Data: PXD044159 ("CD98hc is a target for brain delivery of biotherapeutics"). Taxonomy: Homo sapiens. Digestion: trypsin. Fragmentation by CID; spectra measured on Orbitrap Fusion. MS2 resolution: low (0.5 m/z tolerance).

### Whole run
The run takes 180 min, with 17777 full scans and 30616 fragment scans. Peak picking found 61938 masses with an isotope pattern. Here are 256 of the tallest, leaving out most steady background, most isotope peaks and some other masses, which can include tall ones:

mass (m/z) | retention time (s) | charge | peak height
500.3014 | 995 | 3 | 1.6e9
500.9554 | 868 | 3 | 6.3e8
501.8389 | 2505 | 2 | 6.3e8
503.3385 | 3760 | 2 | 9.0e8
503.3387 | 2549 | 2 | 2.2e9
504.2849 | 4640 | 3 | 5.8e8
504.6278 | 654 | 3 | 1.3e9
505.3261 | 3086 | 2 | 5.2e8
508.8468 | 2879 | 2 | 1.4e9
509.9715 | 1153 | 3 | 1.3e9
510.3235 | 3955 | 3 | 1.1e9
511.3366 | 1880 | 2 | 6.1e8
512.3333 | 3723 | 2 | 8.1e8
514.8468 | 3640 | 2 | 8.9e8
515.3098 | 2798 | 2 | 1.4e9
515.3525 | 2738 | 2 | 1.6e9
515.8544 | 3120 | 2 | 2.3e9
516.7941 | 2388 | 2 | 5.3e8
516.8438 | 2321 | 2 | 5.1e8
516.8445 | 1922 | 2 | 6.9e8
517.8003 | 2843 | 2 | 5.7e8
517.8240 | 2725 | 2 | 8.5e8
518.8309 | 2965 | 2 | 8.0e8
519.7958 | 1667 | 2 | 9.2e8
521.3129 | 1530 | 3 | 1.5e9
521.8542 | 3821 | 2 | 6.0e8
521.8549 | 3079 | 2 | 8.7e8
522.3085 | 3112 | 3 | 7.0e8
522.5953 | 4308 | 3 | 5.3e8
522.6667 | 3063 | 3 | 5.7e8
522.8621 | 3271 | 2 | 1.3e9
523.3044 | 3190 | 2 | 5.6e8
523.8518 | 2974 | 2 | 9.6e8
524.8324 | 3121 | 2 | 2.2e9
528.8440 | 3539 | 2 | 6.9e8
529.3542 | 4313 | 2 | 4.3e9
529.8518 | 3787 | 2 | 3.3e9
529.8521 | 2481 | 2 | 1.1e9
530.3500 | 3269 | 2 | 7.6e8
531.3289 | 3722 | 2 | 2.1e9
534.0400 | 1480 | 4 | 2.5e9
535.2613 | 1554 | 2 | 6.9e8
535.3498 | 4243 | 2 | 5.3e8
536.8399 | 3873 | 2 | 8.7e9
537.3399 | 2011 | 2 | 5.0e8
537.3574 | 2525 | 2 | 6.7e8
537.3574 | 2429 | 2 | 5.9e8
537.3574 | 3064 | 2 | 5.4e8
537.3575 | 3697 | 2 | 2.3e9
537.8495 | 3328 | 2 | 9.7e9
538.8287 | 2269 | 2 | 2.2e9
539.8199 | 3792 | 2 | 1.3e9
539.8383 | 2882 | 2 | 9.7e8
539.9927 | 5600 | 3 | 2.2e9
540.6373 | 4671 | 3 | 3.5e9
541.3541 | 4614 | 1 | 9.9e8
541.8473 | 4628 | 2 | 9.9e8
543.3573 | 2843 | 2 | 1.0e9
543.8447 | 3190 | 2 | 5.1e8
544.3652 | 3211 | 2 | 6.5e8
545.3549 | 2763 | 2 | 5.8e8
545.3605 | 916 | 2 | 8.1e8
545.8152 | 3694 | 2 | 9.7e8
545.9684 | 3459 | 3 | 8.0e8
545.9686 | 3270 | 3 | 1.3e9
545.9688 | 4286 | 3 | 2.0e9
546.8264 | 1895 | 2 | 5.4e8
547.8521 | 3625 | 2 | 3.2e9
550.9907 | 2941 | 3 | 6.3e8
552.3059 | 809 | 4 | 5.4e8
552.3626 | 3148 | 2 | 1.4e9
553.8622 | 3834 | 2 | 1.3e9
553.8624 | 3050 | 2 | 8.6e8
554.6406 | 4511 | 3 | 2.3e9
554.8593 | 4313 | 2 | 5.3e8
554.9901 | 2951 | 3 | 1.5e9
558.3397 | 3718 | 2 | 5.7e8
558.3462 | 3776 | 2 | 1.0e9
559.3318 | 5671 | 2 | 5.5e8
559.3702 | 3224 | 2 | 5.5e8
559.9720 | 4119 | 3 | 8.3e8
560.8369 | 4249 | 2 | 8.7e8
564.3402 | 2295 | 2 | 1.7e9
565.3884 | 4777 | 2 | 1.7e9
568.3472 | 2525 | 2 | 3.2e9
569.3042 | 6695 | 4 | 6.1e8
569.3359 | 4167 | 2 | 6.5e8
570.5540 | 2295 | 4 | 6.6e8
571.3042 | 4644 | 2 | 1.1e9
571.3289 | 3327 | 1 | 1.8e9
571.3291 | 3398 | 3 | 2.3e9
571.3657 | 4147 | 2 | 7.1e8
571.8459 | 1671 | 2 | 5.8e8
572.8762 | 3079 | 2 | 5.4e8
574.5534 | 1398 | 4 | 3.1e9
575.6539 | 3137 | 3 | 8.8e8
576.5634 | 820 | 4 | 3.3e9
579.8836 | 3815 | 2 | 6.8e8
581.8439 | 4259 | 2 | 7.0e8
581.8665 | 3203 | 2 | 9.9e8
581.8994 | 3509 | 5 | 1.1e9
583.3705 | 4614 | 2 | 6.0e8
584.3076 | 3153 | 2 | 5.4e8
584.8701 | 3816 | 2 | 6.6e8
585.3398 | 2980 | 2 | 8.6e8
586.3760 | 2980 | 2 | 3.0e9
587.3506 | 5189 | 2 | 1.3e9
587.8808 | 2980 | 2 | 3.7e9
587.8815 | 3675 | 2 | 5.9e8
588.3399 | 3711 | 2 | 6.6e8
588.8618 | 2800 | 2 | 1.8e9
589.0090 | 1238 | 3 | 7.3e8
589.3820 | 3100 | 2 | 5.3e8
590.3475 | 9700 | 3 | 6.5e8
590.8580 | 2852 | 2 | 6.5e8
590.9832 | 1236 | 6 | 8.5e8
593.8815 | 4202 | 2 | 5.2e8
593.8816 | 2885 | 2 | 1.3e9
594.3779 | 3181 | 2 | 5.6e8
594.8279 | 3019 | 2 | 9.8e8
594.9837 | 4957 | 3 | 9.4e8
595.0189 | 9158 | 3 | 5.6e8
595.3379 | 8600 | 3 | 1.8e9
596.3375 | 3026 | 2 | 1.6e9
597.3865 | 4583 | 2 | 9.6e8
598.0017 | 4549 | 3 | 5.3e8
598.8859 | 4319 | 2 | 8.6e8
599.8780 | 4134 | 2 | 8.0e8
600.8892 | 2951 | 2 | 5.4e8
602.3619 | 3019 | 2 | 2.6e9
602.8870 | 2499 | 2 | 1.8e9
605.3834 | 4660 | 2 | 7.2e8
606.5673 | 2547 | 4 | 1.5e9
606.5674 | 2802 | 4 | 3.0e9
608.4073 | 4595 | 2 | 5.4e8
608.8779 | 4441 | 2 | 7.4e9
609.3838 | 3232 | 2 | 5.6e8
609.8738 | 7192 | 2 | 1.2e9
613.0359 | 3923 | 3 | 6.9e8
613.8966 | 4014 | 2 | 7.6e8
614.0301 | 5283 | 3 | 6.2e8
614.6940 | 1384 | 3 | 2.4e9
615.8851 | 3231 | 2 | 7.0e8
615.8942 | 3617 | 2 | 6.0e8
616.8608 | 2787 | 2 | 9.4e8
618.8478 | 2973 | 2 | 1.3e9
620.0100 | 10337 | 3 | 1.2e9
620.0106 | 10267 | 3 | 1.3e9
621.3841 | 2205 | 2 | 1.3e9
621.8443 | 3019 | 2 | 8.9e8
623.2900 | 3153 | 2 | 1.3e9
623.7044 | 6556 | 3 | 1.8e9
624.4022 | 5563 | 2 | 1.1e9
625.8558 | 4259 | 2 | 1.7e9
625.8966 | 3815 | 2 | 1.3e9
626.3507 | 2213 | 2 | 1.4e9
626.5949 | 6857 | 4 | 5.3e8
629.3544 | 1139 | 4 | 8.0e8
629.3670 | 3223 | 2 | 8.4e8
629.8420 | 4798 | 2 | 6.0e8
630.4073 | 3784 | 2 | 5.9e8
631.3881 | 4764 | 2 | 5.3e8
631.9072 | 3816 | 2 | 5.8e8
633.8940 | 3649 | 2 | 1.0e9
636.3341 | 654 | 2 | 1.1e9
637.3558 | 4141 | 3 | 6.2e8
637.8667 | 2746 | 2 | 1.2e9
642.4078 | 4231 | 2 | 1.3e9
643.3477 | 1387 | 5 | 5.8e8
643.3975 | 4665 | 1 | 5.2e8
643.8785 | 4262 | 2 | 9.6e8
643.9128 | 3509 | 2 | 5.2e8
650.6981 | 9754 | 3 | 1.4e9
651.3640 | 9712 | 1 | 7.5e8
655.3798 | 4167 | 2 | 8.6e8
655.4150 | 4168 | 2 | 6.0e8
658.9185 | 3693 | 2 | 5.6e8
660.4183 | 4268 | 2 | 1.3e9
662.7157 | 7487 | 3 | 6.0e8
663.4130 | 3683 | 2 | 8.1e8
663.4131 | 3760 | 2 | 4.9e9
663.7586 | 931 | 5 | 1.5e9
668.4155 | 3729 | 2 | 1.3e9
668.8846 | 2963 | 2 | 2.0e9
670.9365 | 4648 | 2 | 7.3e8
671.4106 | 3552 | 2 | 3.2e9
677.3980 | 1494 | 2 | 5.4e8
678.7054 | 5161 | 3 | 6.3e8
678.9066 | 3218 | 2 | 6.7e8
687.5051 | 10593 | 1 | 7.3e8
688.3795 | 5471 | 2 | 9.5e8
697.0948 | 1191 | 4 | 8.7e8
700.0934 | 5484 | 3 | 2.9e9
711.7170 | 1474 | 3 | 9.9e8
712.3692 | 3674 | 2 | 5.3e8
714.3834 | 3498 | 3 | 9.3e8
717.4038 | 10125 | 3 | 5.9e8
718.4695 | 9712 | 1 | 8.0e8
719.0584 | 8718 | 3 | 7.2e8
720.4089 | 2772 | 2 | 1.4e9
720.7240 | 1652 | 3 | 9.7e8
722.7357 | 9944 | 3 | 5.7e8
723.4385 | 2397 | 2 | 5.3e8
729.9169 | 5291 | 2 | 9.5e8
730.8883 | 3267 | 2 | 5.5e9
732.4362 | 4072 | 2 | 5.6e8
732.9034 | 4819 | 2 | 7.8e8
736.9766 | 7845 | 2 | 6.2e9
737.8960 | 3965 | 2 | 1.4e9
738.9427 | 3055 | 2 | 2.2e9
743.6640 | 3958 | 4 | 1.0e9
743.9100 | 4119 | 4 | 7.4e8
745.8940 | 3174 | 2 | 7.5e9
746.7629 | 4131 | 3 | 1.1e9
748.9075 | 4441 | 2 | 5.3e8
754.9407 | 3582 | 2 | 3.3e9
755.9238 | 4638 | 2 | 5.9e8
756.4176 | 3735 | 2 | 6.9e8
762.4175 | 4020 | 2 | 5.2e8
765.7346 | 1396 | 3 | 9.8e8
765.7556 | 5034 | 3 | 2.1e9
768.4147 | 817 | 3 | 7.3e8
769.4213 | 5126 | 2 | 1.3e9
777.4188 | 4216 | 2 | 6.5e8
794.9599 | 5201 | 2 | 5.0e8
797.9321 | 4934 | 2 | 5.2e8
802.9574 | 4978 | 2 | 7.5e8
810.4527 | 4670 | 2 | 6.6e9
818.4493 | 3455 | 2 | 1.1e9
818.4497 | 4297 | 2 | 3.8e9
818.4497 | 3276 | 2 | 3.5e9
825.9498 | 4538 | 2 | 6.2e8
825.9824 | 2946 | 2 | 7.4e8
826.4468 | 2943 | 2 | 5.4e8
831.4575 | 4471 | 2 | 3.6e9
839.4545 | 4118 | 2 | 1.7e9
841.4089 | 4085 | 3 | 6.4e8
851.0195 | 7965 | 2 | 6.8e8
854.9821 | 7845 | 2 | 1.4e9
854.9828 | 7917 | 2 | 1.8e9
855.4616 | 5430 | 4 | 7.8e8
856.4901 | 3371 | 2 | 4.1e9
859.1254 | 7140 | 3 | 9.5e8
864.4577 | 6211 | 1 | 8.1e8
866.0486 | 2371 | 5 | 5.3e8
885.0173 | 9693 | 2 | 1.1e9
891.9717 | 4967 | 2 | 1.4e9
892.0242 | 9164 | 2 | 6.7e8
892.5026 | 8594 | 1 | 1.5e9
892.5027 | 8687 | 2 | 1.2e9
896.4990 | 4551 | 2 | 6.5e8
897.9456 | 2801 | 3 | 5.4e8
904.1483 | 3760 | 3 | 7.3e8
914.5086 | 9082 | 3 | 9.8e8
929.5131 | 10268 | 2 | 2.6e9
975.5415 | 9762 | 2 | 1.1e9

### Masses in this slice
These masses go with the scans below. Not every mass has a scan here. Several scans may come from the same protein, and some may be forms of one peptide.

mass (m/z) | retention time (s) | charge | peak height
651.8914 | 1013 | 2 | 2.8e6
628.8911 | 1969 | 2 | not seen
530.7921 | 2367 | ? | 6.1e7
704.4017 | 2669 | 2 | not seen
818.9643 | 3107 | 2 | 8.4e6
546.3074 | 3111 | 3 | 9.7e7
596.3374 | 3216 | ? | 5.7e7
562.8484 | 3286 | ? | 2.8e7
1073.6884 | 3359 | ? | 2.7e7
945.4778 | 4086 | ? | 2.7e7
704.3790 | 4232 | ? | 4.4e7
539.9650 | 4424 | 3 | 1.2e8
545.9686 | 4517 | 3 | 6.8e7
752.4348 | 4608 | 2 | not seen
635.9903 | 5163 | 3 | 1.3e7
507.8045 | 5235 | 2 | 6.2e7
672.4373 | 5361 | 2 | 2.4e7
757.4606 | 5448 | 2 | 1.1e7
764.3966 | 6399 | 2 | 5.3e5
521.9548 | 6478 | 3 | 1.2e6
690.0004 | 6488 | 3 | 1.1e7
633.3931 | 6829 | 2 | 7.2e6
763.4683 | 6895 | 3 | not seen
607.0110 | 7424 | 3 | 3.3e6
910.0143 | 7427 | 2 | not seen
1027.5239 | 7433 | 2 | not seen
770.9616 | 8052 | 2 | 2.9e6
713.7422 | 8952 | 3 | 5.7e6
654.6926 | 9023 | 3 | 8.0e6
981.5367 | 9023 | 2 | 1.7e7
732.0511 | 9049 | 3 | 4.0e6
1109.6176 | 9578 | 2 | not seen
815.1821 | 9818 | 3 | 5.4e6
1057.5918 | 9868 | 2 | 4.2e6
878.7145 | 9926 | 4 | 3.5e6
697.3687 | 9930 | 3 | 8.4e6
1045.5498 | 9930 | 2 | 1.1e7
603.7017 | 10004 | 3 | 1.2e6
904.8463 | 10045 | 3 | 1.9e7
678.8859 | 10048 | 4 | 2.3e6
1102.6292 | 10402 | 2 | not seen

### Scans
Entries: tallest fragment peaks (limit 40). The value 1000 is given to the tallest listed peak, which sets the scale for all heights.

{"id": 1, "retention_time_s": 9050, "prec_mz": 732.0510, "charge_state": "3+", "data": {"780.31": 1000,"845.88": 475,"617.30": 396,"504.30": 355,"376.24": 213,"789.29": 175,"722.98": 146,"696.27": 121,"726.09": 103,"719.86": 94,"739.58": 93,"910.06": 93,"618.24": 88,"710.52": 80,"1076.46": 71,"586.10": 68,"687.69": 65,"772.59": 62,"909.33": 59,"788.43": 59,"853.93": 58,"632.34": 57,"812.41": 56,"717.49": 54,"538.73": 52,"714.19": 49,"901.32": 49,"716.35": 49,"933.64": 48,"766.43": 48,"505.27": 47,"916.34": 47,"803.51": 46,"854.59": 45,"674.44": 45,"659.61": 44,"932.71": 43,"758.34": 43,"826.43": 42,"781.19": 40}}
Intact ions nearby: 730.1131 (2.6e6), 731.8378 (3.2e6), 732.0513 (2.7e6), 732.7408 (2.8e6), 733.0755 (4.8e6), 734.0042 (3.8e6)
ID: (tmt)-LEAMNQC(cam)WESVLQK(tmt) (confidence 99%)
Annotated peaks: 376.24 is y1, 504.30 is y2, 505.27 is y2 13C, 538.73 is b7^2, 617.30 is y3, 618.24 is y3 13C, 674.44 is b4, 696.27 is b9^2, 716.35 is y4, 726.09 is parent-18^3, 739.58 is b10^2, 780.31 is b11-18^2, 788.43 is b5, 789.29 is b11^2, 803.51 is y5, 826.43 is y11^2, 845.88 is b12^2, 910.06 is b13^2, 916.34 is b6, 1076.46 is b7

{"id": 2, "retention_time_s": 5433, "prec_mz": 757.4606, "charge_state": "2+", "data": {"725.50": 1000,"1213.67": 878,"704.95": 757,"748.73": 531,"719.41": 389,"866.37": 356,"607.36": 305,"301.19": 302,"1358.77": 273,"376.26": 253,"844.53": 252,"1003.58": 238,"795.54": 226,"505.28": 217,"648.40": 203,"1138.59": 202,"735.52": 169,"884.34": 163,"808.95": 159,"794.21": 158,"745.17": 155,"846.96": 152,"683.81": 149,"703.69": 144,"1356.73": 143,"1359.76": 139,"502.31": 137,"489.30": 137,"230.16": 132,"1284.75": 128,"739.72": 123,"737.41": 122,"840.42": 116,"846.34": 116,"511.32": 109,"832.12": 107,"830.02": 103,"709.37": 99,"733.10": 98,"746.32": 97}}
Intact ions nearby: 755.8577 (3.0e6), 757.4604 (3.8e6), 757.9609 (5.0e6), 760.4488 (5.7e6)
ID: (tmt)-APIHFTIEK(tmt) (confidence 99%)
Annotated peaks: 301.19 is b1, 376.26 is y1, 502.31 is y6^2, 505.28 is y2, 511.32 is b3, 607.36 is y8^2, 648.40 is b4, 719.41 is y4, 748.73 is parent-18^2, 795.54 is b5, 866.37 is y5, 1003.58 is y6, 1138.59 is b8, 1213.67 is y8

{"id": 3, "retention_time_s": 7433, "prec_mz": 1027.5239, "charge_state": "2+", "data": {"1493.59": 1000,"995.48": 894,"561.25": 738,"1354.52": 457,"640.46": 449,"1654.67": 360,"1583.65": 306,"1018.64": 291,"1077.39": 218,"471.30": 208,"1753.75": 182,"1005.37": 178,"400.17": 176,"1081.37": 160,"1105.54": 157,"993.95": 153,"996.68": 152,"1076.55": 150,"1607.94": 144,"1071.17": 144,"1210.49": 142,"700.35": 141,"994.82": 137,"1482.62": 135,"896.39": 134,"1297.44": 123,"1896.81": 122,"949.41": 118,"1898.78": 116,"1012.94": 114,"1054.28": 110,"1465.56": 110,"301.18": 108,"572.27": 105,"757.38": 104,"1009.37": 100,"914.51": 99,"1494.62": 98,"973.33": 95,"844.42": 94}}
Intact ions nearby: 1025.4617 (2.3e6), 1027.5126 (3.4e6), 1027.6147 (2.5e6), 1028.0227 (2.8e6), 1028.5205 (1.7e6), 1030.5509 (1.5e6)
ID: (tmt)-AVATQGSFNSWDWVTR (confidence 90%)
Annotated peaks: 301.18 is b1, 400.17 is b2, 471.30 is b3, 561.25 is y4, 572.27 is b4, 640.46 is y10-18^2, 700.35 is b5, 757.38 is b6, 844.42 is b7, 949.41 is y7, 1018.64 is parent-18^2, 1105.54 is b9, 1210.49 is y9, 1297.44 is y10, 1354.52 is y11, 1465.56 is y12-17, 1482.62 is y12, 1493.59 is b12, 1494.62 is b12 13C, 1583.65 is y13, 1654.67 is y14, 1753.75 is y15

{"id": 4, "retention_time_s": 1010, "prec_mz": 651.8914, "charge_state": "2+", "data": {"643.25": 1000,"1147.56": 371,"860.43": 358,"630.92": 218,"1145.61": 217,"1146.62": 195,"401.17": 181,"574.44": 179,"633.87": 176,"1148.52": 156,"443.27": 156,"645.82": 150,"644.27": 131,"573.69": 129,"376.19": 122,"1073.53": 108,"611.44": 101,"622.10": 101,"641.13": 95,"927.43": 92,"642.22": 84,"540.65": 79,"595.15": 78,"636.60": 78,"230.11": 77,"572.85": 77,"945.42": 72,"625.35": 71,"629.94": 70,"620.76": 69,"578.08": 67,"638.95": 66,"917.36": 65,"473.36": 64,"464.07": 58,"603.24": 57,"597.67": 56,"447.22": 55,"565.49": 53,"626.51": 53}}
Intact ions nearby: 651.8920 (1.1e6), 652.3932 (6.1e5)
ID: (tmt)-GRPGQMAK(tmt) (confidence 99%)
Annotated peaks: 376.19 is y1, 443.27 is b2, 447.22 is y2, 643.25 is parent-18^2, 860.43 is y6, 927.43 is b7

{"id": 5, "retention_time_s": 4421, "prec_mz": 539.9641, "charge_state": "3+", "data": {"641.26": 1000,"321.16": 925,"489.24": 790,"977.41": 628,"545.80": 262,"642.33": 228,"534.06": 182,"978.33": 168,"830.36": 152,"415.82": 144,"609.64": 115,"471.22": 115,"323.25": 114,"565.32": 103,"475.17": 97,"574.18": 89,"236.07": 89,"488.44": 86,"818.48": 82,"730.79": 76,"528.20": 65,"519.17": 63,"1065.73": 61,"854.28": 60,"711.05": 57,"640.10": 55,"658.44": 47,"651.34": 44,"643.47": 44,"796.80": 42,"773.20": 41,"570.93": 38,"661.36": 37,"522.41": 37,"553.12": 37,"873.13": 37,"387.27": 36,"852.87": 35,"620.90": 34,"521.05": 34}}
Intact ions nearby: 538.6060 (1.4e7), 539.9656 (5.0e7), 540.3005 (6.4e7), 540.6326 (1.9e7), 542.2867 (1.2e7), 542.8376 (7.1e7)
ID: unassigned

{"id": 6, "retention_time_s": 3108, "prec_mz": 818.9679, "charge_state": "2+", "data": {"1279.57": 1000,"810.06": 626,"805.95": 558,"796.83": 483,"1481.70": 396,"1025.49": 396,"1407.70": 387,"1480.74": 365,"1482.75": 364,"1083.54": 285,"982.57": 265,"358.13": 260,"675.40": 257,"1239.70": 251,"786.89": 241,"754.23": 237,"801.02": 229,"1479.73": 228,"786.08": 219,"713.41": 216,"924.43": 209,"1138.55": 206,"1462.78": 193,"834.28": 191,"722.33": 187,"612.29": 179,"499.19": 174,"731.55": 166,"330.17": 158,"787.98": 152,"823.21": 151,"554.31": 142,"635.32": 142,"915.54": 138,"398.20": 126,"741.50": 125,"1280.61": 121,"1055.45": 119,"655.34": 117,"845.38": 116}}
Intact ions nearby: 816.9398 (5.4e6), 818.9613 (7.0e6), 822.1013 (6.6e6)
ID: (tmt)-GAPVTHNGC(cam)LLLR (confidence 90%)
Annotated peaks: 330.17 is a2, 358.13 is b2, 554.31 is b4, 655.34 is b5, 675.40 is b11^2, 713.41 is y6-18, 731.55 is y6, 810.06 is parent-18^2, 845.38 is y7, 982.57 is y8, 1083.54 is y9, 1279.57 is y11, 1280.61 is y11 13C, 1462.78 is b12

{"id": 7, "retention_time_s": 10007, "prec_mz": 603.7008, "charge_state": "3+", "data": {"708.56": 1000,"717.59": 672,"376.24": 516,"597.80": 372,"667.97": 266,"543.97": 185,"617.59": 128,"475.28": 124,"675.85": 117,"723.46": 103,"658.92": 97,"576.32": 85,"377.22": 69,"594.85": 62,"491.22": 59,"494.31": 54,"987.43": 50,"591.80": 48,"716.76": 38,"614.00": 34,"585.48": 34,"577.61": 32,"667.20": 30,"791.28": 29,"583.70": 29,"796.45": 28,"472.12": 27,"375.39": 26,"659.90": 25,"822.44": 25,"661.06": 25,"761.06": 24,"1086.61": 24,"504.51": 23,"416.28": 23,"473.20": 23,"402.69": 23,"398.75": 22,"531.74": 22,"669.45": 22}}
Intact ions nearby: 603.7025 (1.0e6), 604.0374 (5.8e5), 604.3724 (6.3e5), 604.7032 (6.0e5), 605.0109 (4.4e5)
ID: (tmt)-VYLADPVVFTVK(tmt) (confidence 99%)
Annotated peaks: 376.24 is y1, 377.22 is y1 13C, 475.28 is y2, 494.31 is b7^2, 543.97 is b8^2, 576.32 is y3, 597.80 is parent-18^3, 617.59 is b9^2, 658.92 is b10-18^2, 667.97 is b10^2, 708.56 is b11-18^2, 717.59 is b11^2, 723.46 is y4, 791.28 is b5, 822.44 is y5, 987.43 is b7, 1086.61 is b8

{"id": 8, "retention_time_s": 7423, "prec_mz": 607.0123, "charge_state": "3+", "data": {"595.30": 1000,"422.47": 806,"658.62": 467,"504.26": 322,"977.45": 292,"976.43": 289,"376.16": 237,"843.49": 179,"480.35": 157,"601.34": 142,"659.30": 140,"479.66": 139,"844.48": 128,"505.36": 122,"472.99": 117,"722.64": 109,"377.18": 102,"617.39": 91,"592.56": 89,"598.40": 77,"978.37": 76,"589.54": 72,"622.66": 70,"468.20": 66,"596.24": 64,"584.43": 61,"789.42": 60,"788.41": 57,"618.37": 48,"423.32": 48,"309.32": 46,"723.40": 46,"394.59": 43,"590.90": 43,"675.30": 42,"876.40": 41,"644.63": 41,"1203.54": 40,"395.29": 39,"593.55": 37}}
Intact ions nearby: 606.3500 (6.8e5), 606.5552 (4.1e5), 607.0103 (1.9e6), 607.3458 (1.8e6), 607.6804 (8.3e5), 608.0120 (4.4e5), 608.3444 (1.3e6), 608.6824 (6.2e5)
ID: (tmt)-WC(cam)VLSTPEIQK(tmt) (confidence 99%)
Annotated peaks: 309.32 is y3^2, 376.16 is y1, 422.47 is y5^2, 472.99 is y6^2, 479.66 is b6-18^2, 504.26 is y2, 505.36 is y2 13C, 601.34 is parent-18^3, 617.39 is y3, 618.37 is y3 13C, 658.62 is b9^2, 675.30 is b3, 722.64 is b10^2, 788.41 is b4, 843.49 is y5, 976.43 is b6

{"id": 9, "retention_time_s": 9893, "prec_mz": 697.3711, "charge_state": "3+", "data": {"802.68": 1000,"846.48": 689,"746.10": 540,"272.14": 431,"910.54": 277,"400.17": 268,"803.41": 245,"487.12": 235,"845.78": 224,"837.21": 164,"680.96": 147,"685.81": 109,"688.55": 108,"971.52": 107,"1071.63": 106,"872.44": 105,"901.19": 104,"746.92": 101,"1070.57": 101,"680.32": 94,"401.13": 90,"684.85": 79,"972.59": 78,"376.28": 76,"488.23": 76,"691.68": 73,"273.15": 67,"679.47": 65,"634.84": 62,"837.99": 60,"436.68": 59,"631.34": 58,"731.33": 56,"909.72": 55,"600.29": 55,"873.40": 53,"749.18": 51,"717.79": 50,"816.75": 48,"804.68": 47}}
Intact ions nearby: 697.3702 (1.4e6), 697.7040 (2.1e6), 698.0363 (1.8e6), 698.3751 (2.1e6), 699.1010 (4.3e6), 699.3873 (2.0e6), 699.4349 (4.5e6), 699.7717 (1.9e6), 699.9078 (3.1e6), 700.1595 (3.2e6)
ID: (tmt)-SNTVQIVVC(cam)EMLSQPR (confidence 99%)
Annotated peaks: 272.14 is y2, 400.17 is y3, 401.13 is y3 13C, 436.68 is b6^2, 487.12 is y4, 488.23 is y4 13C, 600.29 is y5, 631.34 is b4, 680.32 is b10^2, 731.33 is y6, 746.10 is b11^2, 802.68 is b12^2, 845.78 is b13^2, 872.44 is b6, 873.40 is b6 13C, 901.19 is b14-18^2, 971.52 is b7, 972.59 is b7 13C, 1070.57 is b8

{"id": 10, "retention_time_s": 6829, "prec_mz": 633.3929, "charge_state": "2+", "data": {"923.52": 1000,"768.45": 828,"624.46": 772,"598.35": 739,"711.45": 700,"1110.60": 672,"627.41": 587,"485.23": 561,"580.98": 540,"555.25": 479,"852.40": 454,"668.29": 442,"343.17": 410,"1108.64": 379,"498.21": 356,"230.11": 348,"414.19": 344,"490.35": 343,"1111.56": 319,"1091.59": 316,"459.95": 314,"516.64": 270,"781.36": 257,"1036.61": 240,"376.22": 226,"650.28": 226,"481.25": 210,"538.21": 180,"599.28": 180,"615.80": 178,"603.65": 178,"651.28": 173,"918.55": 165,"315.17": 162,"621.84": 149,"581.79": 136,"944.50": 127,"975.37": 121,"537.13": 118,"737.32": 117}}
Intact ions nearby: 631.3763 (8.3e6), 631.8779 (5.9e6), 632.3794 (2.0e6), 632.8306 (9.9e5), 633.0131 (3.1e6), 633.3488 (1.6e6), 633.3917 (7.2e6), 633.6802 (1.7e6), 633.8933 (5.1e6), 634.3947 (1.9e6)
ID: (tmt)-LAALLGPPER (confidence 99%)
Annotated peaks: 315.17 is a1, 343.17 is b1, 414.19 is b2, 481.25 is y4-17, 485.23 is b3, 498.21 is y4, 537.13 is y5-18, 538.21 is y5-17, 555.25 is y5, 598.35 is b4, 599.28 is b4 13C, 624.46 is parent-18^2, 650.28 is y6-18, 668.29 is y6, 711.45 is b5, 768.45 is b6, 781.36 is y7, 852.40 is y8, 923.52 is y9, 944.50 is b8-18, 1091.59 is b9

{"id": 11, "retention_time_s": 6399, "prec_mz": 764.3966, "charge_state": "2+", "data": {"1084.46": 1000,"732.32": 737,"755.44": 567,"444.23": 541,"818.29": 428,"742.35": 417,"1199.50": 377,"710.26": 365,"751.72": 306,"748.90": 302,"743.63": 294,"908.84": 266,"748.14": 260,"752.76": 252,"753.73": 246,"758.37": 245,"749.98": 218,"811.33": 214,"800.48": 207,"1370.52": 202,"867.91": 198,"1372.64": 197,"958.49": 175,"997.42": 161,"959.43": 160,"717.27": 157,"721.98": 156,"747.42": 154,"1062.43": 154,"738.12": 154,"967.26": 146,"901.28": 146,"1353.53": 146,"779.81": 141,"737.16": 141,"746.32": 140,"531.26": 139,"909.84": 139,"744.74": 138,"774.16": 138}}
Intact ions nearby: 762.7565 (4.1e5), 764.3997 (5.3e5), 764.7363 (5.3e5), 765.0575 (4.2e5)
ID: (tmt)-VDSWTPFYQR (confidence 99%)
Annotated peaks: 444.23 is b2, 531.26 is b3, 710.26 is y5, 717.27 is b4, 755.44 is parent-18^2, 811.33 is y6, 818.29 is b5, 997.42 is y7, 1062.43 is b7, 1084.46 is y8, 1199.50 is y9, 1353.53 is b9

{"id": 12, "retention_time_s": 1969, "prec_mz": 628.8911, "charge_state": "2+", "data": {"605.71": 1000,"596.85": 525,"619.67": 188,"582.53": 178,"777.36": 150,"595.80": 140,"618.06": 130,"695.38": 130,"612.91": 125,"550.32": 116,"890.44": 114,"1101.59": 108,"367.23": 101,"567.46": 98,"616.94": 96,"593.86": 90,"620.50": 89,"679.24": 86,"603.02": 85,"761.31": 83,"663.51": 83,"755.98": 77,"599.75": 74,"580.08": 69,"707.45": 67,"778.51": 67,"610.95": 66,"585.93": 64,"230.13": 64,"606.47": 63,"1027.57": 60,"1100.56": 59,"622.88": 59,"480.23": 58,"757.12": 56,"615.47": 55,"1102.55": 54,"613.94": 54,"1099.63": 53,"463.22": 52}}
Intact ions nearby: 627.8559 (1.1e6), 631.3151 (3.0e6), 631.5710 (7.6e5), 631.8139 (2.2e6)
ID: (tmt)-HLNLSSK(tmt) (confidence 99%)
Annotated peaks: 367.23 is b1, 463.22 is y2, 480.23 is b2, 550.32 is y3, 619.67 is parent-18^2, 663.51 is y4, 707.45 is b4, 777.36 is y5, 778.51 is y5 13C, 890.44 is y6

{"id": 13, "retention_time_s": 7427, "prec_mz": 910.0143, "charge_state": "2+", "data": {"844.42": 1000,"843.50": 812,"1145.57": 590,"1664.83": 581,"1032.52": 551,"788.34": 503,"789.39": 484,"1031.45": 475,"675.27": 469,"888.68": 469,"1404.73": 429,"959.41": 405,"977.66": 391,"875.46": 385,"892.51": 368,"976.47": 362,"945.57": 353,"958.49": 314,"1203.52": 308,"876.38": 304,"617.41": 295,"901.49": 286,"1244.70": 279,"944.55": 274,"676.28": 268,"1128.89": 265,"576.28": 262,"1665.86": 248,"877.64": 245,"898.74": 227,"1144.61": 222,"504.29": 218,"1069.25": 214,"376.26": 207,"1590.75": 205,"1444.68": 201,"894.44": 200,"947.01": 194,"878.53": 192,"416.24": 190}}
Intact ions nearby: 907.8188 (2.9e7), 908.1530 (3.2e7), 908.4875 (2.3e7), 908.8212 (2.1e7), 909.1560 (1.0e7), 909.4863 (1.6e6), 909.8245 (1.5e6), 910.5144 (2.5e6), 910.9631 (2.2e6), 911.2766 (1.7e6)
Same neutral mass as scan 8, in a different charge state and at about the same time. Recurring here: scan 8's b3, b4, b6, y1, y2, y3 and y5.
ID: (tmt)-WC(cam)VLSTPEIQK(tmt) (confidence 99%)
Annotated peaks: 376.26 is y1, 416.24 is b1, 504.29 is y2, 576.28 is b2, 617.41 is y3, 675.27 is b3, 676.28 is b3 13C, 788.34 is b4, 843.50 is y5, 875.46 is b5, 944.55 is y6, 958.49 is b6-18, 976.47 is b6, 1031.45 is y7, 1144.61 is y8

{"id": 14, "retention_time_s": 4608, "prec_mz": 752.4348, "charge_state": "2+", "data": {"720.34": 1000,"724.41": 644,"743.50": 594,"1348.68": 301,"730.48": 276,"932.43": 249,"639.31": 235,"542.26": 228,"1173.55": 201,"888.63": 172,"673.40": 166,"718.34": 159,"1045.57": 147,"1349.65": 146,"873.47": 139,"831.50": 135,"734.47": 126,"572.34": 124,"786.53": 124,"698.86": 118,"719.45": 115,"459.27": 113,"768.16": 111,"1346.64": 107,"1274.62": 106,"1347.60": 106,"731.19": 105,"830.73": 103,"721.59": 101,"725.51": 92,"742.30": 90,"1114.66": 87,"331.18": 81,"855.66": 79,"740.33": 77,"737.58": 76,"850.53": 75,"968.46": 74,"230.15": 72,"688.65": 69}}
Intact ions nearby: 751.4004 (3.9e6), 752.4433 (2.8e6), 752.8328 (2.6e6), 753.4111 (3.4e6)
ID: (tmt)-TQLTISIQNTR (confidence 99%)
Annotated peaks: 331.18 is b1, 459.27 is b2, 572.34 is b3, 673.40 is b4, 718.34 is y6, 743.50 is parent-18^2, 786.53 is b5, 831.50 is y7, 855.66 is b6-18, 873.47 is b6, 932.43 is y8, 968.46 is b7-18, 1045.57 is y9, 1114.66 is b8, 1173.55 is y10

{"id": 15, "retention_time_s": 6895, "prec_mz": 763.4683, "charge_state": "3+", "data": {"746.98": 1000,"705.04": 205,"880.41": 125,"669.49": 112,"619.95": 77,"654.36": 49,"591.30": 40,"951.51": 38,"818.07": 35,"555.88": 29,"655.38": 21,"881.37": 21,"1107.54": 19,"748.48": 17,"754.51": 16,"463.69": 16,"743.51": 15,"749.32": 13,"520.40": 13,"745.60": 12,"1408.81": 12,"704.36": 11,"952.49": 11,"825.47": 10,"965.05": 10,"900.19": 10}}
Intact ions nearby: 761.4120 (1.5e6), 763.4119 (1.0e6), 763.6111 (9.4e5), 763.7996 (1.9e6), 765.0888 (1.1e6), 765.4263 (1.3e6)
ID: (tmt)-K(tmt)LPELAAGVAPEPPLATR (confidence 90%)
Annotated peaks: 555.88 is b6^2, 591.30 is b7^2, 619.95 is b8^2, 654.36 is y6, 655.38 is y6 13C, 669.49 is b9^2, 705.04 is b10^2, 818.07 is b12^2, 880.41 is y8, 881.37 is y8 13C, 951.51 is y9, 952.49 is y9 13C, 1107.54 is y11, 1408.81 is b10

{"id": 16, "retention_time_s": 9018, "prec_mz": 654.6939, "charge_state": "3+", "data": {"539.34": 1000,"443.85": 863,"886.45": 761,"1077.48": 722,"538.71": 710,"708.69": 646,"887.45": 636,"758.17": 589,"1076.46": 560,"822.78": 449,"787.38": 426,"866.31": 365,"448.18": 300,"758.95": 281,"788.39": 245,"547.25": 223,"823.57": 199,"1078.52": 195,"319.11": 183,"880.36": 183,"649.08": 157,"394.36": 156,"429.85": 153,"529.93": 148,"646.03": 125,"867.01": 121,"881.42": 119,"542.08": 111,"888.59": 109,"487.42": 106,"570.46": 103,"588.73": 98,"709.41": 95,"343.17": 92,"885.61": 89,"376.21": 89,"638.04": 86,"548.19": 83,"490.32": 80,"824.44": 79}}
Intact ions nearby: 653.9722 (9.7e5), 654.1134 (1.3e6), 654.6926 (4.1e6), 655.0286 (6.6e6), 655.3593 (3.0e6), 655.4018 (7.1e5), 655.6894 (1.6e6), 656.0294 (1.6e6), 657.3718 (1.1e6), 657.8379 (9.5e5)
ID: (tmt)-TVGWNVPVGYLVESGR (confidence 99%)
Annotated peaks: 319.11 is y3, 394.36 is b5^2, 443.85 is b6^2, 448.18 is y4, 490.32 is y9^2, 529.93 is y10-18^2, 538.71 is y10^2, 542.08 is b8^2, 547.25 is y5, 548.19 is y5 13C, 570.46 is b9^2, 588.73 is y11^2, 708.69 is b11^2, 758.17 is b12^2, 787.38 is b5, 788.39 is b5 13C, 822.78 is b13^2, 866.31 is b14^2, 880.36 is y8, 881.42 is y8 13C, 885.61 is b15-18^2, 886.45 is b6, 1076.46 is y10

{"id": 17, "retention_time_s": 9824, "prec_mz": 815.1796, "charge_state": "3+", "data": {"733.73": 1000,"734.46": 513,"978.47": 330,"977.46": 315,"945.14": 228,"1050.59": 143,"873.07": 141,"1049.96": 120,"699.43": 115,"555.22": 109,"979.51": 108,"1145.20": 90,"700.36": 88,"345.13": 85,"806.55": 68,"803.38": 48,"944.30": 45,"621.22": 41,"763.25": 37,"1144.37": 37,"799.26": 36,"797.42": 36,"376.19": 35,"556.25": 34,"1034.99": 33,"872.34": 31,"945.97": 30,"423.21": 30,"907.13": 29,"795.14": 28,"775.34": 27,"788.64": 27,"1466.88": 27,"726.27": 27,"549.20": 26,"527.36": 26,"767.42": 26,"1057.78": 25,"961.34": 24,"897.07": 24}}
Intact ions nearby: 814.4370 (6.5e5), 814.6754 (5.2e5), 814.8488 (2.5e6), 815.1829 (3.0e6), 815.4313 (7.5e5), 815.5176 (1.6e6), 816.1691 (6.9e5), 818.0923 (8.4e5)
ID: (tmt)-DPLPPLDPQ(deam)AIK(tmt)PILK(tmt) (confidence 85%)
Annotated peaks: 345.13 is b1, 376.19 is y1, 527.36 is a3, 555.22 is b3, 556.25 is b3 13C, 699.43 is y4, 733.73 is y9^2, 873.07 is b12^2, 945.14 is y13^2, 977.46 is b7, 978.47 is b14^2, 1050.59 is y15^2, 1466.88 is y9

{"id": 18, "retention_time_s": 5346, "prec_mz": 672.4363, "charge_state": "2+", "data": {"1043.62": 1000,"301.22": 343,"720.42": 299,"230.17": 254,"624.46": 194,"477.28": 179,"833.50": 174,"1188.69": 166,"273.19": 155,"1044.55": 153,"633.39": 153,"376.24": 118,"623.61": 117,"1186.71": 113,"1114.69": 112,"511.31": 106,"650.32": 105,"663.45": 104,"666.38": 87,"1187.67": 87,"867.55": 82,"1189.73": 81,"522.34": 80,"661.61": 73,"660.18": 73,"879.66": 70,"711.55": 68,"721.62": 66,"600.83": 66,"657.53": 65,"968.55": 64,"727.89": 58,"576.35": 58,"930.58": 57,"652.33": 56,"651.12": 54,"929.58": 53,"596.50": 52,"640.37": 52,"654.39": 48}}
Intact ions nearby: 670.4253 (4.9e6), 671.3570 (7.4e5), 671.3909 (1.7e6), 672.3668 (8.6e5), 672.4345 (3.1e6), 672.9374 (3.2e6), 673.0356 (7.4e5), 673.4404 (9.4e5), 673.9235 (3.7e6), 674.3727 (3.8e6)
ID: (tmt)-APIISGVTK(tmt) (confidence 99%)
Annotated peaks: 273.19 is a1, 301.22 is b1, 376.24 is y1, 477.28 is y2, 511.31 is b3, 522.34 is y8^2, 576.35 is y3, 596.50 is a4, 624.46 is b4, 633.39 is y4, 663.45 is parent-18^2, 711.55 is b5, 720.42 is y5, 721.62 is y5 13C, 833.50 is y6, 867.55 is b7, 929.58 is y7-17, 968.55 is b8, 1043.62 is y8, 1044.55 is y8 13C

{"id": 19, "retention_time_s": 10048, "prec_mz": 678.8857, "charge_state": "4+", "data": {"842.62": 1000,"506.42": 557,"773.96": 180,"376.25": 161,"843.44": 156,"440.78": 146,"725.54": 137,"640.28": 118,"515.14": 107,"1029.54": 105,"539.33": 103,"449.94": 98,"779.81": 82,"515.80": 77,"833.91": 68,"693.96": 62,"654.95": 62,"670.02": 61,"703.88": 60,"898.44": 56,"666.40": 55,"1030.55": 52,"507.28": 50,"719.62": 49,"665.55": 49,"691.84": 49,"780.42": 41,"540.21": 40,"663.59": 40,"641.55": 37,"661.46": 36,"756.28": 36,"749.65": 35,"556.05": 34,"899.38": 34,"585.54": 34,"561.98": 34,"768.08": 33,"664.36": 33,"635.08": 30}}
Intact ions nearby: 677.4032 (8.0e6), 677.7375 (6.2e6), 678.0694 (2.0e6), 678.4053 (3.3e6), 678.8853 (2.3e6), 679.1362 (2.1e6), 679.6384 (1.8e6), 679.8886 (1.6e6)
ID: (tmt)-LGQSVTTIPTVGFNVETVTYK(tmt) (confidence 90%)
Annotated peaks: 376.25 is y1, 506.42 is b8-18^2, 539.33 is y2, 540.21 is y2 13C, 640.28 is y3, 693.96 is y10^2, 842.62 is y13^2, 898.44 is b7-18, 899.38 is b7-18 13C, 1029.54 is b8, 1030.55 is b8 13C

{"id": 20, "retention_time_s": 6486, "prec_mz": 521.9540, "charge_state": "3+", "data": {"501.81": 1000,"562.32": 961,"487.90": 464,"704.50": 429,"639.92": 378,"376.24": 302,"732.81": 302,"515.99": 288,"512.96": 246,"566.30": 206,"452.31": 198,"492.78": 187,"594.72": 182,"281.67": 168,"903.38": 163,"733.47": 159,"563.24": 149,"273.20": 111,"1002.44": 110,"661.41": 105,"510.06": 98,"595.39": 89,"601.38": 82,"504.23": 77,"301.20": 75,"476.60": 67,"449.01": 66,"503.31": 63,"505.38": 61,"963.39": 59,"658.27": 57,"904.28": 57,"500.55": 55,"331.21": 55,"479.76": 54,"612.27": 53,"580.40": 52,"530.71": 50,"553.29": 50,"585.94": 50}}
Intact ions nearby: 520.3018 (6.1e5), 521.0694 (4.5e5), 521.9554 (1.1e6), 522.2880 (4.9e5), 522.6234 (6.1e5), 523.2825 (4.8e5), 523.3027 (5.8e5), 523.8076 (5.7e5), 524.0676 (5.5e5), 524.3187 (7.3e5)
ID: VGEFFSHVVWK(tmt) (confidence 99%)
Annotated peaks: 281.67 is y2^2 or b5-18^2, 331.21 is y3^2, 376.24 is y1, 452.31 is b8^2, 492.78 is y6^2 or b9-18^2, 501.81 is b9^2, 515.99 is parent-18^3, 562.32 is y2, 563.24 is y2 13C, 566.30 is y7^2, 585.94 is b10-18^2, 594.72 is b10^2, 639.92 is y8^2, 661.41 is y3, 704.50 is y9^2, 732.81 is y10^2, 903.38 is b8, 904.28 is b8 13C, 1002.44 is b9

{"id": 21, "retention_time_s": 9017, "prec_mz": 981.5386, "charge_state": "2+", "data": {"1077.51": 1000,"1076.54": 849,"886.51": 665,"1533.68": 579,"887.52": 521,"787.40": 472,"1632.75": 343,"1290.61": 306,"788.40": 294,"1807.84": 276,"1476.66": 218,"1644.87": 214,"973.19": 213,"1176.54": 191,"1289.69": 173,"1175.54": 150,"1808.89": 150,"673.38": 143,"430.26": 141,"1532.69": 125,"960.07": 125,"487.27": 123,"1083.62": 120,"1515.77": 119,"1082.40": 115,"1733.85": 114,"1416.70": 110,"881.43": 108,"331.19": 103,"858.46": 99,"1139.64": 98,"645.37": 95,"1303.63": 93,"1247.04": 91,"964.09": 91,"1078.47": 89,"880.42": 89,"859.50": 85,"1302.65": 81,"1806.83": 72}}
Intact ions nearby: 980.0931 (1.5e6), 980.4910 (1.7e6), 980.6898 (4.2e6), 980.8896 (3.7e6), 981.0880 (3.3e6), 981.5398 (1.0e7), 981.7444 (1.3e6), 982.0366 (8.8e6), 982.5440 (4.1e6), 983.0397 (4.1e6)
The same neutral mass as scan 16, at another charge and at about the same time. Recurring here: scan 16's b5, b6, y8 and y10.
ID: (tmt)-TVGWNVPVGYLVESGR (confidence 99%)
Annotated peaks: 331.19 is b1, 430.26 is b2, 487.27 is b3, 645.37 is a4 or y12^2, 673.38 is b4, 787.40 is b5, 788.40 is b5 13C, 858.46 is a6, 880.42 is y8, 886.51 is b6, 1076.54 is y10, 1139.64 is b9, 1175.54 is y11, 1289.69 is y12, 1302.65 is b10, 1515.77 is y14-17, 1532.69 is y14

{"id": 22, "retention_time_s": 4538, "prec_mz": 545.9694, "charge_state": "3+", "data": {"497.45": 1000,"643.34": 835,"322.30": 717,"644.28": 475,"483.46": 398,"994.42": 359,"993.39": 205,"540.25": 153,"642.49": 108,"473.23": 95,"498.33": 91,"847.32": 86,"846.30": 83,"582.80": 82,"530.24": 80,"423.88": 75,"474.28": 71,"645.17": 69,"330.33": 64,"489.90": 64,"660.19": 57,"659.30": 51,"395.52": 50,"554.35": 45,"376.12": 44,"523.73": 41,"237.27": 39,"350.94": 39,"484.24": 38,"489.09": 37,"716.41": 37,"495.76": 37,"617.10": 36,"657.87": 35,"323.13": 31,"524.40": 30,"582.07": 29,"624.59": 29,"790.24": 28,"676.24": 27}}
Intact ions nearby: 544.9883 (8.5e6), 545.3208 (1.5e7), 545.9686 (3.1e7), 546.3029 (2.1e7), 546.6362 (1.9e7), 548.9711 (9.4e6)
ID: (tmt)-LSTEADTDTPK(tmt) (confidence 50%); else (tmt)-PTC(cam)ANGYPAVK(tmt) (confidence 10%)
The evidence is split between these peptides.
Annotated peaks, assuming the first: 237.27 is y2^2, 376.12 is y1, 395.52 is y5^2, 423.88 is b6^2, 473.23 is y2, 540.25 is parent-18^3, 582.07 is b9^2, 660.19 is b4, 790.24 is y5, 846.30 is b6

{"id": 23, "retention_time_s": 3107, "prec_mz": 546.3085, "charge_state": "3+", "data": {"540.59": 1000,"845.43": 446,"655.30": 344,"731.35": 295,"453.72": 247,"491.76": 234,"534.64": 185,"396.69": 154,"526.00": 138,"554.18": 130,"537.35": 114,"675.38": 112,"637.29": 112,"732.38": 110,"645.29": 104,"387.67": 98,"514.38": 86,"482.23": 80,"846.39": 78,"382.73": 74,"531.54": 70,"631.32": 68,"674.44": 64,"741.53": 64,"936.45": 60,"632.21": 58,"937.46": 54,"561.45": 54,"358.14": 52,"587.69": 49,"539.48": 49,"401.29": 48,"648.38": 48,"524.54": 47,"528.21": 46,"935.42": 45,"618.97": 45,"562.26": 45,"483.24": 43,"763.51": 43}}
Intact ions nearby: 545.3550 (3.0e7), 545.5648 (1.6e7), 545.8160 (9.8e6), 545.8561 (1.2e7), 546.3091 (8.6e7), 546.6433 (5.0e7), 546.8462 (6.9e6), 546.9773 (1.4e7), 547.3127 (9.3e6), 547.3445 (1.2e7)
Same neutral mass as scan 6, in a different charge state and at about the same time. Shared peaks include scan 6's b2, b4, b5, b11^2, y6 and y7.
ID: (tmt)-GAPVTHNGC(cam)LLLR (confidence 99%)
Annotated peaks: 358.14 is b2, 387.67 is b6-18^2, 396.69 is b6^2, 401.29 is y3, 453.72 is b7^2, 482.23 is b8^2, 491.76 is y8^2, 514.38 is y4, 540.59 is parent-18^3, 554.18 is b4, 618.97 is b10^2, 637.29 is b5-18, 655.30 is b5, 674.44 is y5, 675.38 is b11^2, 731.35 is y6, 732.38 is y6 13C, 845.43 is y7, 846.39 is y7 13C

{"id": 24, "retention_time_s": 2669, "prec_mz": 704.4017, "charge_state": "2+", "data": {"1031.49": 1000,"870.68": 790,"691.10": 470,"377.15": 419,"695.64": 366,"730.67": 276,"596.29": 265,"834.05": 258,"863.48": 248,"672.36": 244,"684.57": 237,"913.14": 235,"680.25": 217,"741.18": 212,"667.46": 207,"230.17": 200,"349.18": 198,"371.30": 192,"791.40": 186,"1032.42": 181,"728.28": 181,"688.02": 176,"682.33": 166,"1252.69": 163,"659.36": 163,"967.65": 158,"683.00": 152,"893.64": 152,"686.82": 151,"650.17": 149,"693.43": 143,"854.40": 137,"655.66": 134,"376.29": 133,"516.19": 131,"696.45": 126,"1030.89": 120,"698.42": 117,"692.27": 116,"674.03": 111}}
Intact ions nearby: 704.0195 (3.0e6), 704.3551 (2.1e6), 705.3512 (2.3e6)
ID: (tmt)-FPANANSTK(tmt) (confidence 98%)
Annotated peaks: 349.18 is a1, 376.29 is y1, 377.15 is b1, 516.19 is y8^2, 659.36 is b4, 695.64 is parent-18^2, 863.48 is y6, 1031.49 is y8

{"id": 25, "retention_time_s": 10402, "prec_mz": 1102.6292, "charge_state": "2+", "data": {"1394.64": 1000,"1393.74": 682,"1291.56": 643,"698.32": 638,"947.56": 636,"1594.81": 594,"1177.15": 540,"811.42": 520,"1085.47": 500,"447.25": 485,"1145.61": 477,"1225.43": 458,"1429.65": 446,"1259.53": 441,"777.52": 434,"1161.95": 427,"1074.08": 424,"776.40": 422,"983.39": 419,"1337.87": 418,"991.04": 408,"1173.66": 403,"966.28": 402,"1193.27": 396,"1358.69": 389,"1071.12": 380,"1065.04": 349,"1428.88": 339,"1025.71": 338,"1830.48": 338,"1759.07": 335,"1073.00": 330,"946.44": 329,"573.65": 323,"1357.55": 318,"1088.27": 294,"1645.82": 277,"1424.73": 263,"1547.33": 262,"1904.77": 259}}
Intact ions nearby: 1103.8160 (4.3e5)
ID: (tmt)-AFYSLGNYIVASEIAK(tmt) (confidence 90%)
Annotated peaks: 447.25 is y2, 698.32 is b4, 776.40 is y5, 811.42 is b5, 946.44 is y7, 1145.61 is b8, 1357.55 is b10, 1393.74 is y11, 1428.88 is b11

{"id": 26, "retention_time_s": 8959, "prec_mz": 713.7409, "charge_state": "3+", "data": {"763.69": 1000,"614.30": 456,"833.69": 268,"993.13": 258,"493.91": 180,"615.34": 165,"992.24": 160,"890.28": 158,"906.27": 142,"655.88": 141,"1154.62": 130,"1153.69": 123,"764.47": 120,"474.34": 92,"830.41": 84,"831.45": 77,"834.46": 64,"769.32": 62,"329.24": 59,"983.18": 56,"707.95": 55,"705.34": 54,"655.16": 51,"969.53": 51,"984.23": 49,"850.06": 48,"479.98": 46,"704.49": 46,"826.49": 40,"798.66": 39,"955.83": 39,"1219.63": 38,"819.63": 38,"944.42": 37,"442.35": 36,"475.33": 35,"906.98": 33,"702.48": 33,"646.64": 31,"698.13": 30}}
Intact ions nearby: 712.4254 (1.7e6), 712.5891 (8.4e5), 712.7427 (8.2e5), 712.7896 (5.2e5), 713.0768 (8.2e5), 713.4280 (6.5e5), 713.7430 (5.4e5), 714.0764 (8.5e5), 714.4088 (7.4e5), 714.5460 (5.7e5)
ID: (tmt)-VLGDSERPLLVQELWR (confidence 99%)
Annotated peaks: 329.24 is b1, 442.35 is b2, 474.34 is y3, 475.33 is y3 13C, 493.91 is b7^2, 614.30 is b4, 615.34 is b4 13C, 655.88 is y10^2 or b10^2, 763.69 is y12^2, 830.41 is y6 or b6, 833.69 is b13^2, 890.28 is b14^2, 906.27 is y15^2, 969.53 is b7-17, 983.18 is b15^2, 1153.69 is y9

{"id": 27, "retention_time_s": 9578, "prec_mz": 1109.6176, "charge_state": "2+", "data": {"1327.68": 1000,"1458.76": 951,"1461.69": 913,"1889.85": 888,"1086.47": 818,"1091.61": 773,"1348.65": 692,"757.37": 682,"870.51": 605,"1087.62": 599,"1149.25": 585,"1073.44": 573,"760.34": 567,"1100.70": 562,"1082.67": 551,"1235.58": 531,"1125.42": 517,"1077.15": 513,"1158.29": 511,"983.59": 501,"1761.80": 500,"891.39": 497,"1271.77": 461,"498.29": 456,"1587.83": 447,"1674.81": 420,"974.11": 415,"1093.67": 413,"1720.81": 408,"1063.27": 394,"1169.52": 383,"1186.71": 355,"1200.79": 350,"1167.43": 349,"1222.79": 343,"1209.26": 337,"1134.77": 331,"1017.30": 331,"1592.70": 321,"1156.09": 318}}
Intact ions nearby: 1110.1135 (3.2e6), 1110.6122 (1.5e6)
ID: (tmt)-VQSSEMGTSVLIMQPILR (confidence 90%)
Annotated peaks: 498.29 is y4, 757.37 is y6, 760.34 is b5, 870.51 is y7, 891.39 is b6, 983.59 is y8, 1082.67 is y9, 1100.70 is parent-18^2, 1169.52 is y10, 1235.58 is b10, 1327.68 is y12, 1348.65 is b11, 1458.76 is y13, 1461.69 is b12, 1587.83 is y14, 1592.70 is b13, 1674.81 is y15, 1720.81 is b14, 1761.80 is y16, 1889.85 is y17

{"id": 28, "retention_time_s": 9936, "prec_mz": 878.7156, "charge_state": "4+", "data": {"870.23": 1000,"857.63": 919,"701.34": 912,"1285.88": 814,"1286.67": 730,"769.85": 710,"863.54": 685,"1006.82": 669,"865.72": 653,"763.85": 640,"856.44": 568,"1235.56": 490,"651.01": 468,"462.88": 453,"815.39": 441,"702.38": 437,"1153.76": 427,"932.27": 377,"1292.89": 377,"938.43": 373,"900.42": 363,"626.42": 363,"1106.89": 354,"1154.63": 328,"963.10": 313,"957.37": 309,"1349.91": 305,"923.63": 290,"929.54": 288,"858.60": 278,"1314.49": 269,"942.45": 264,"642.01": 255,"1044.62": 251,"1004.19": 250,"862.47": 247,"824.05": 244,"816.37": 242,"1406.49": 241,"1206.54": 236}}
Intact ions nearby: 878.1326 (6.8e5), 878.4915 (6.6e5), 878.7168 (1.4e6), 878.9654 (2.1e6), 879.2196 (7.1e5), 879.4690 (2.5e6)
ID: (tmt)-TPVVTGTGPNFSLGELQGHLAYDLNPASTGLR (confidence 90%)
Annotated peaks: 626.42 is b4, 701.34 is y7, 702.38 is y7 13C, 815.39 is y8, 816.37 is y8 13C, 900.42 is b16^2, 929.54 is y27^3, 942.45 is b8, 963.10 is y28^3, 1006.82 is y19^2, 1106.89 is y21^2, 1153.76 is b21^2 or b10, 1206.54 is y11, 1235.56 is b22^2, 1285.88 is y24^2, 1292.89 is b23^2, 1314.49 is y25^2, 1406.49 is b25^2

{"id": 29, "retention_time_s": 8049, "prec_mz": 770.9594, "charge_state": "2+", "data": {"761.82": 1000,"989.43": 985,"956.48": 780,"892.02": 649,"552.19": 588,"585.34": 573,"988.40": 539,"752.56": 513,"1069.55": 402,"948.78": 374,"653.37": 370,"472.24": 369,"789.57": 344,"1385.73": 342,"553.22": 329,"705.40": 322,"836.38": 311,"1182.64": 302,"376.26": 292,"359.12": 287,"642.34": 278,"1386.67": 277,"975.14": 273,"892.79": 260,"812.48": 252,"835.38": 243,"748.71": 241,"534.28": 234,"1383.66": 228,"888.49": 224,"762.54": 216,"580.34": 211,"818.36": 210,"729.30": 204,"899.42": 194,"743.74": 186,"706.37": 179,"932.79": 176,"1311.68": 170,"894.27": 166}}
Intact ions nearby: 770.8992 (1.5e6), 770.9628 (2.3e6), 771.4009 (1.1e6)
ID: (tmt)-ELLGFVNYK(tmt) (confidence 99%)
Annotated peaks: 359.12 is b1, 376.26 is y1, 472.24 is b2, 585.34 is b3, 642.34 is b4, 653.37 is y3, 752.56 is y4, 761.82 is parent-18^2, 888.49 is b6, 899.42 is y5, 956.48 is y6, 1069.55 is y7, 1182.64 is y8

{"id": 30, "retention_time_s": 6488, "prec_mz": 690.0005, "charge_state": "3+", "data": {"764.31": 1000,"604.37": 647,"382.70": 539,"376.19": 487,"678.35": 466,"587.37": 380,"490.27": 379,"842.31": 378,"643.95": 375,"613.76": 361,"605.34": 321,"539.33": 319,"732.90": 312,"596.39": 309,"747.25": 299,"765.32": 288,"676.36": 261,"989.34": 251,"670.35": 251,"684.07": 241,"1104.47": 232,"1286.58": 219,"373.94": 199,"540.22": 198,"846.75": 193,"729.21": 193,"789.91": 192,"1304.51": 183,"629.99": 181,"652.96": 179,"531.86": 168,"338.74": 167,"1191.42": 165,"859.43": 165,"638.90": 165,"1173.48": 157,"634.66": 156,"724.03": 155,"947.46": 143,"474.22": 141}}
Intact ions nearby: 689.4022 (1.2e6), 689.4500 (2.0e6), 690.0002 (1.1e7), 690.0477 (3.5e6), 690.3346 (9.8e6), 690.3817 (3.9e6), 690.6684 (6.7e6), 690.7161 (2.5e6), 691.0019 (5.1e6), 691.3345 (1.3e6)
ID: MHESLMLFDSIC(cam)NNK(tmt) (confidence 99%)
Annotated peaks: 376.19 is y1, 382.70 is y4^2, 490.27 is y2, 587.37 is b10-18^2, 596.39 is b10^2, 604.37 is y3, 605.34 is y3 13C, 613.76 is y8^2, 643.95 is b11-18^2, 652.96 is b11^2, 670.35 is y9^2, 684.07 is parent-18^3, 724.03 is b12-18^2, 729.21 is b6, 732.90 is b12^2, 747.25 is y4-17, 764.31 is y4, 765.32 is y4 13C, 789.91 is b13^2, 842.31 is b7, 846.75 is b14^2, 859.43 is y5-18, 947.46 is y6-17, 989.34 is b8, 1104.47 is b9, 1173.48 is b10-18, 1191.42 is b10, 1286.58 is b11-18, 1304.51 is b11

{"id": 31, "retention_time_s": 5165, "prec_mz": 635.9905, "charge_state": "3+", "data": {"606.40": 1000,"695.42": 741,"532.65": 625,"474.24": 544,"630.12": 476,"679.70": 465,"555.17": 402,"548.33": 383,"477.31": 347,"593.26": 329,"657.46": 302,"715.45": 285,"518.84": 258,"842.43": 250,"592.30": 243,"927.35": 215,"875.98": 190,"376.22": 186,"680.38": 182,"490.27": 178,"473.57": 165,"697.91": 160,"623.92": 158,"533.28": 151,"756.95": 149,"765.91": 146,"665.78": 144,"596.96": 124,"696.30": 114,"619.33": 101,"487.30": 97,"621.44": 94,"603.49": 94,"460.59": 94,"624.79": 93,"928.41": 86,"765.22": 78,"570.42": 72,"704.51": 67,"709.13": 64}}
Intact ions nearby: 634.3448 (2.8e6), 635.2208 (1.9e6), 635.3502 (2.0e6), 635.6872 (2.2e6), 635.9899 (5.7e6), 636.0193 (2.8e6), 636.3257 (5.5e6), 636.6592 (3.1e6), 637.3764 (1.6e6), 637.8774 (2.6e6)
ID: (tmt)-TFDSSC(cam)HFFATK(tmt) (confidence 99%)
Annotated peaks: 376.22 is y1, 477.31 is y2, 490.27 is y6^2, 532.65 is b7^2, 548.33 is y3, 570.42 is y7^2, 593.26 is b3, 606.40 is b8^2, 630.12 is parent-18^3, 657.46 is y9^2, 679.70 is b9^2, 680.38 is b4, 695.42 is y4, 696.30 is y4 13C, 715.45 is b10^2, 756.95 is b11-18^2, 765.91 is b11^2, 842.43 is y5, 927.35 is b6, 928.41 is b6 13C

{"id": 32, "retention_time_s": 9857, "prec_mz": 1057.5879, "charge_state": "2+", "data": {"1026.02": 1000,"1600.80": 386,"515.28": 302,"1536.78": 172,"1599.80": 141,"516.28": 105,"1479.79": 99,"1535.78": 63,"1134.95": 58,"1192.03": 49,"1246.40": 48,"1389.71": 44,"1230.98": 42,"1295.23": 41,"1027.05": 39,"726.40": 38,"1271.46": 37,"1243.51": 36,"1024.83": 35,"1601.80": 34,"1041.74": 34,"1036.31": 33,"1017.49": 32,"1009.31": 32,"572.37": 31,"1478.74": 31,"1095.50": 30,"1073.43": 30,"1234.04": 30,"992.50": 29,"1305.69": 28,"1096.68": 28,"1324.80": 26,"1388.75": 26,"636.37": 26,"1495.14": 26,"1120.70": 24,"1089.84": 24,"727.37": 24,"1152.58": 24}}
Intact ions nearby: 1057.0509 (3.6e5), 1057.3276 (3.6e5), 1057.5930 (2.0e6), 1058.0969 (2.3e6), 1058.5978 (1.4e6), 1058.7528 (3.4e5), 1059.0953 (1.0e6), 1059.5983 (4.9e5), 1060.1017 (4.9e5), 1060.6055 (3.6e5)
ID: (tmt)-IGDPNPWLQIDLM(ox)K(tmt) (confidence 90%)
Annotated peaks: 515.28 is b3, 516.28 is b3 13C, 636.37 is y3, 726.40 is b5, 1009.31 is b7, 1388.75 is y9, 1478.74 is b11, 1599.80 is y11

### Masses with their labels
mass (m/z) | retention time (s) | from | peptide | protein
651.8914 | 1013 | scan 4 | (tmt)-GRPGQMAK(tmt) | MYO5A
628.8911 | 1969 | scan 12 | (tmt)-HLNLSSK(tmt) | ARHGAP26
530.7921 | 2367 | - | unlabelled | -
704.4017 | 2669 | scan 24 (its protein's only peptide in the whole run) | (tmt)-FPANANSTK(tmt) | SRBD1 (rests on one peptide)
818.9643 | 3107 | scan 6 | (tmt)-GAPVTHNGC(cam)LLLR | RASIP1
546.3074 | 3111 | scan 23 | (tmt)-GAPVTHNGC(cam)LLLR | RASIP1
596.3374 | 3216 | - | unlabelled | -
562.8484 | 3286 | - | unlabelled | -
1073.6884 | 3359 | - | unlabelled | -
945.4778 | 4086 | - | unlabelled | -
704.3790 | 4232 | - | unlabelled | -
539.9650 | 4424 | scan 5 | unlabelled | -
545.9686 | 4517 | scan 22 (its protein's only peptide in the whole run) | (tmt)-LSTEADTDTPK(tmt) (only a guess) | SETD2, if the peptide is right (rests on one peptide)
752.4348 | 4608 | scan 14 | (tmt)-TQLTISIQNTR | ARHGAP26
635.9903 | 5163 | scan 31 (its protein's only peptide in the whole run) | (tmt)-TFDSSC(cam)HFFATK(tmt) | SPARC (rests on one peptide)
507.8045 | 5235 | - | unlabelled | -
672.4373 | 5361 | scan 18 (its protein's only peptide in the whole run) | (tmt)-APIISGVTK(tmt) | TPPP (rests on one peptide)
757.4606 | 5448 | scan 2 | (tmt)-APIHFTIEK(tmt) | PECAM1
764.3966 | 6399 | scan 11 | (tmt)-VDSWTPFYQR | CNTNAP1
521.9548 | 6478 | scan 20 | VGEFFSHVVWK(tmt) | SACM1L
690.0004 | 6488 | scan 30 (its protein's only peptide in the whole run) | MHESLMLFDSIC(cam)NNK(tmt) | GNAO1 (rests on one peptide)
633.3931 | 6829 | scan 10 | (tmt)-LAALLGPPER | CMPK2
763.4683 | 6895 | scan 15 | (tmt)-K(tmt)LPELAAGVAPEPPLATR | RASIP1
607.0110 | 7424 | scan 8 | (tmt)-WC(cam)VLSTPEIQK(tmt) | MELTF
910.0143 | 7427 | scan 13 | (tmt)-WC(cam)VLSTPEIQK(tmt) | MELTF
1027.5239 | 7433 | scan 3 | (tmt)-AVATQGSFNSWDWVTR | CNTNAP1
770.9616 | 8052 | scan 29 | (tmt)-ELLGFVNYK(tmt) | MX2
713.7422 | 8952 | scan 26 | (tmt)-VLGDSERPLLVQELWR | RASIP1
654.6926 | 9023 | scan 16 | (tmt)-TVGWNVPVGYLVESGR | MELTF
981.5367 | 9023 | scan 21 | (tmt)-TVGWNVPVGYLVESGR | MELTF
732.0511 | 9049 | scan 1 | (tmt)-LEAMNQC(cam)WESVLQK(tmt) | MACF1
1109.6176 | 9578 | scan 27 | (tmt)-VQSSEMGTSVLIMQPILR | ITPR3
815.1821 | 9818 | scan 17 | (tmt)-DPLPPLDPQ(deam)AIK(tmt)PILK(tmt) | GCN1
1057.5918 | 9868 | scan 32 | (tmt)-IGDPNPWLQIDLM(ox)K(tmt) | CNTNAP1
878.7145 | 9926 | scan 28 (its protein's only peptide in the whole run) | (tmt)-TPVVTGTGPNFSLGELQGHLAYDLNPASTGLR | NFIC (rests on one peptide)
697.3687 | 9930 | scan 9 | (tmt)-SNTVQIVVC(cam)EMLSQPR | PECAM1
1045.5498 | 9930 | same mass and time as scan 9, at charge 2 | (tmt)-SNTVQIVVC(cam)EMLSQPR | PECAM1
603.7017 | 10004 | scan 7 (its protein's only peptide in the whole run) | (tmt)-VYLADPVVFTVK(tmt) | ADGRL3 (rests on one peptide)
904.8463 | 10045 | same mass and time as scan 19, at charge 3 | (tmt)-LGQSVTTIPTVGFNVETVTYK(tmt) | ARF6
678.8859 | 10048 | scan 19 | (tmt)-LGQSVTTIPTVGFNVETVTYK(tmt) | ARF6
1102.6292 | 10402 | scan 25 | (tmt)-AFYSLGNYIVASEIAK(tmt) | CMPK2

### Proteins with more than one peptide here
- Scans 2 and 9: 2 peptides of Platelet endothelial cell adhesion molecule (PECAM1, P16284). These scans cover residues 159-167 and 397-412 of its 738 residues.
- Scans 3, 11 and 32: 3 peptides of Contactin-associated protein 1 (CNTNAP1, P78357). These scans cover residues 65-78, 84-99 and 108-117 of its 1384 residues.
- Scans 6, 15, 23 and 26: 3 peptides of Ras-interacting protein 1 (RASIP1, Q5U651). These scans cover residues 123-140, 228-243 and 455-467 of its 963 residues.
- Scans 8, 13, 16 and 21: 2 peptides of Melanotransferrin (MELTF, P08582). These scans cover residues 137-152 and 368-378 of its 738 residues.
- Scans 10 and 25: 2 peptides of UMP-CMP kinase 2, mitochondrial (CMPK2, Q5EBM0). These scans cover residues 62-71 and 305-320 of its 449 residues.
- Scans 12 and 14: 2 peptides of Rho GTPase-activating protein 26 (ARHGAP26, Q9UNA1). These scans cover residues 148-154 and 226-236 of its 814 residues.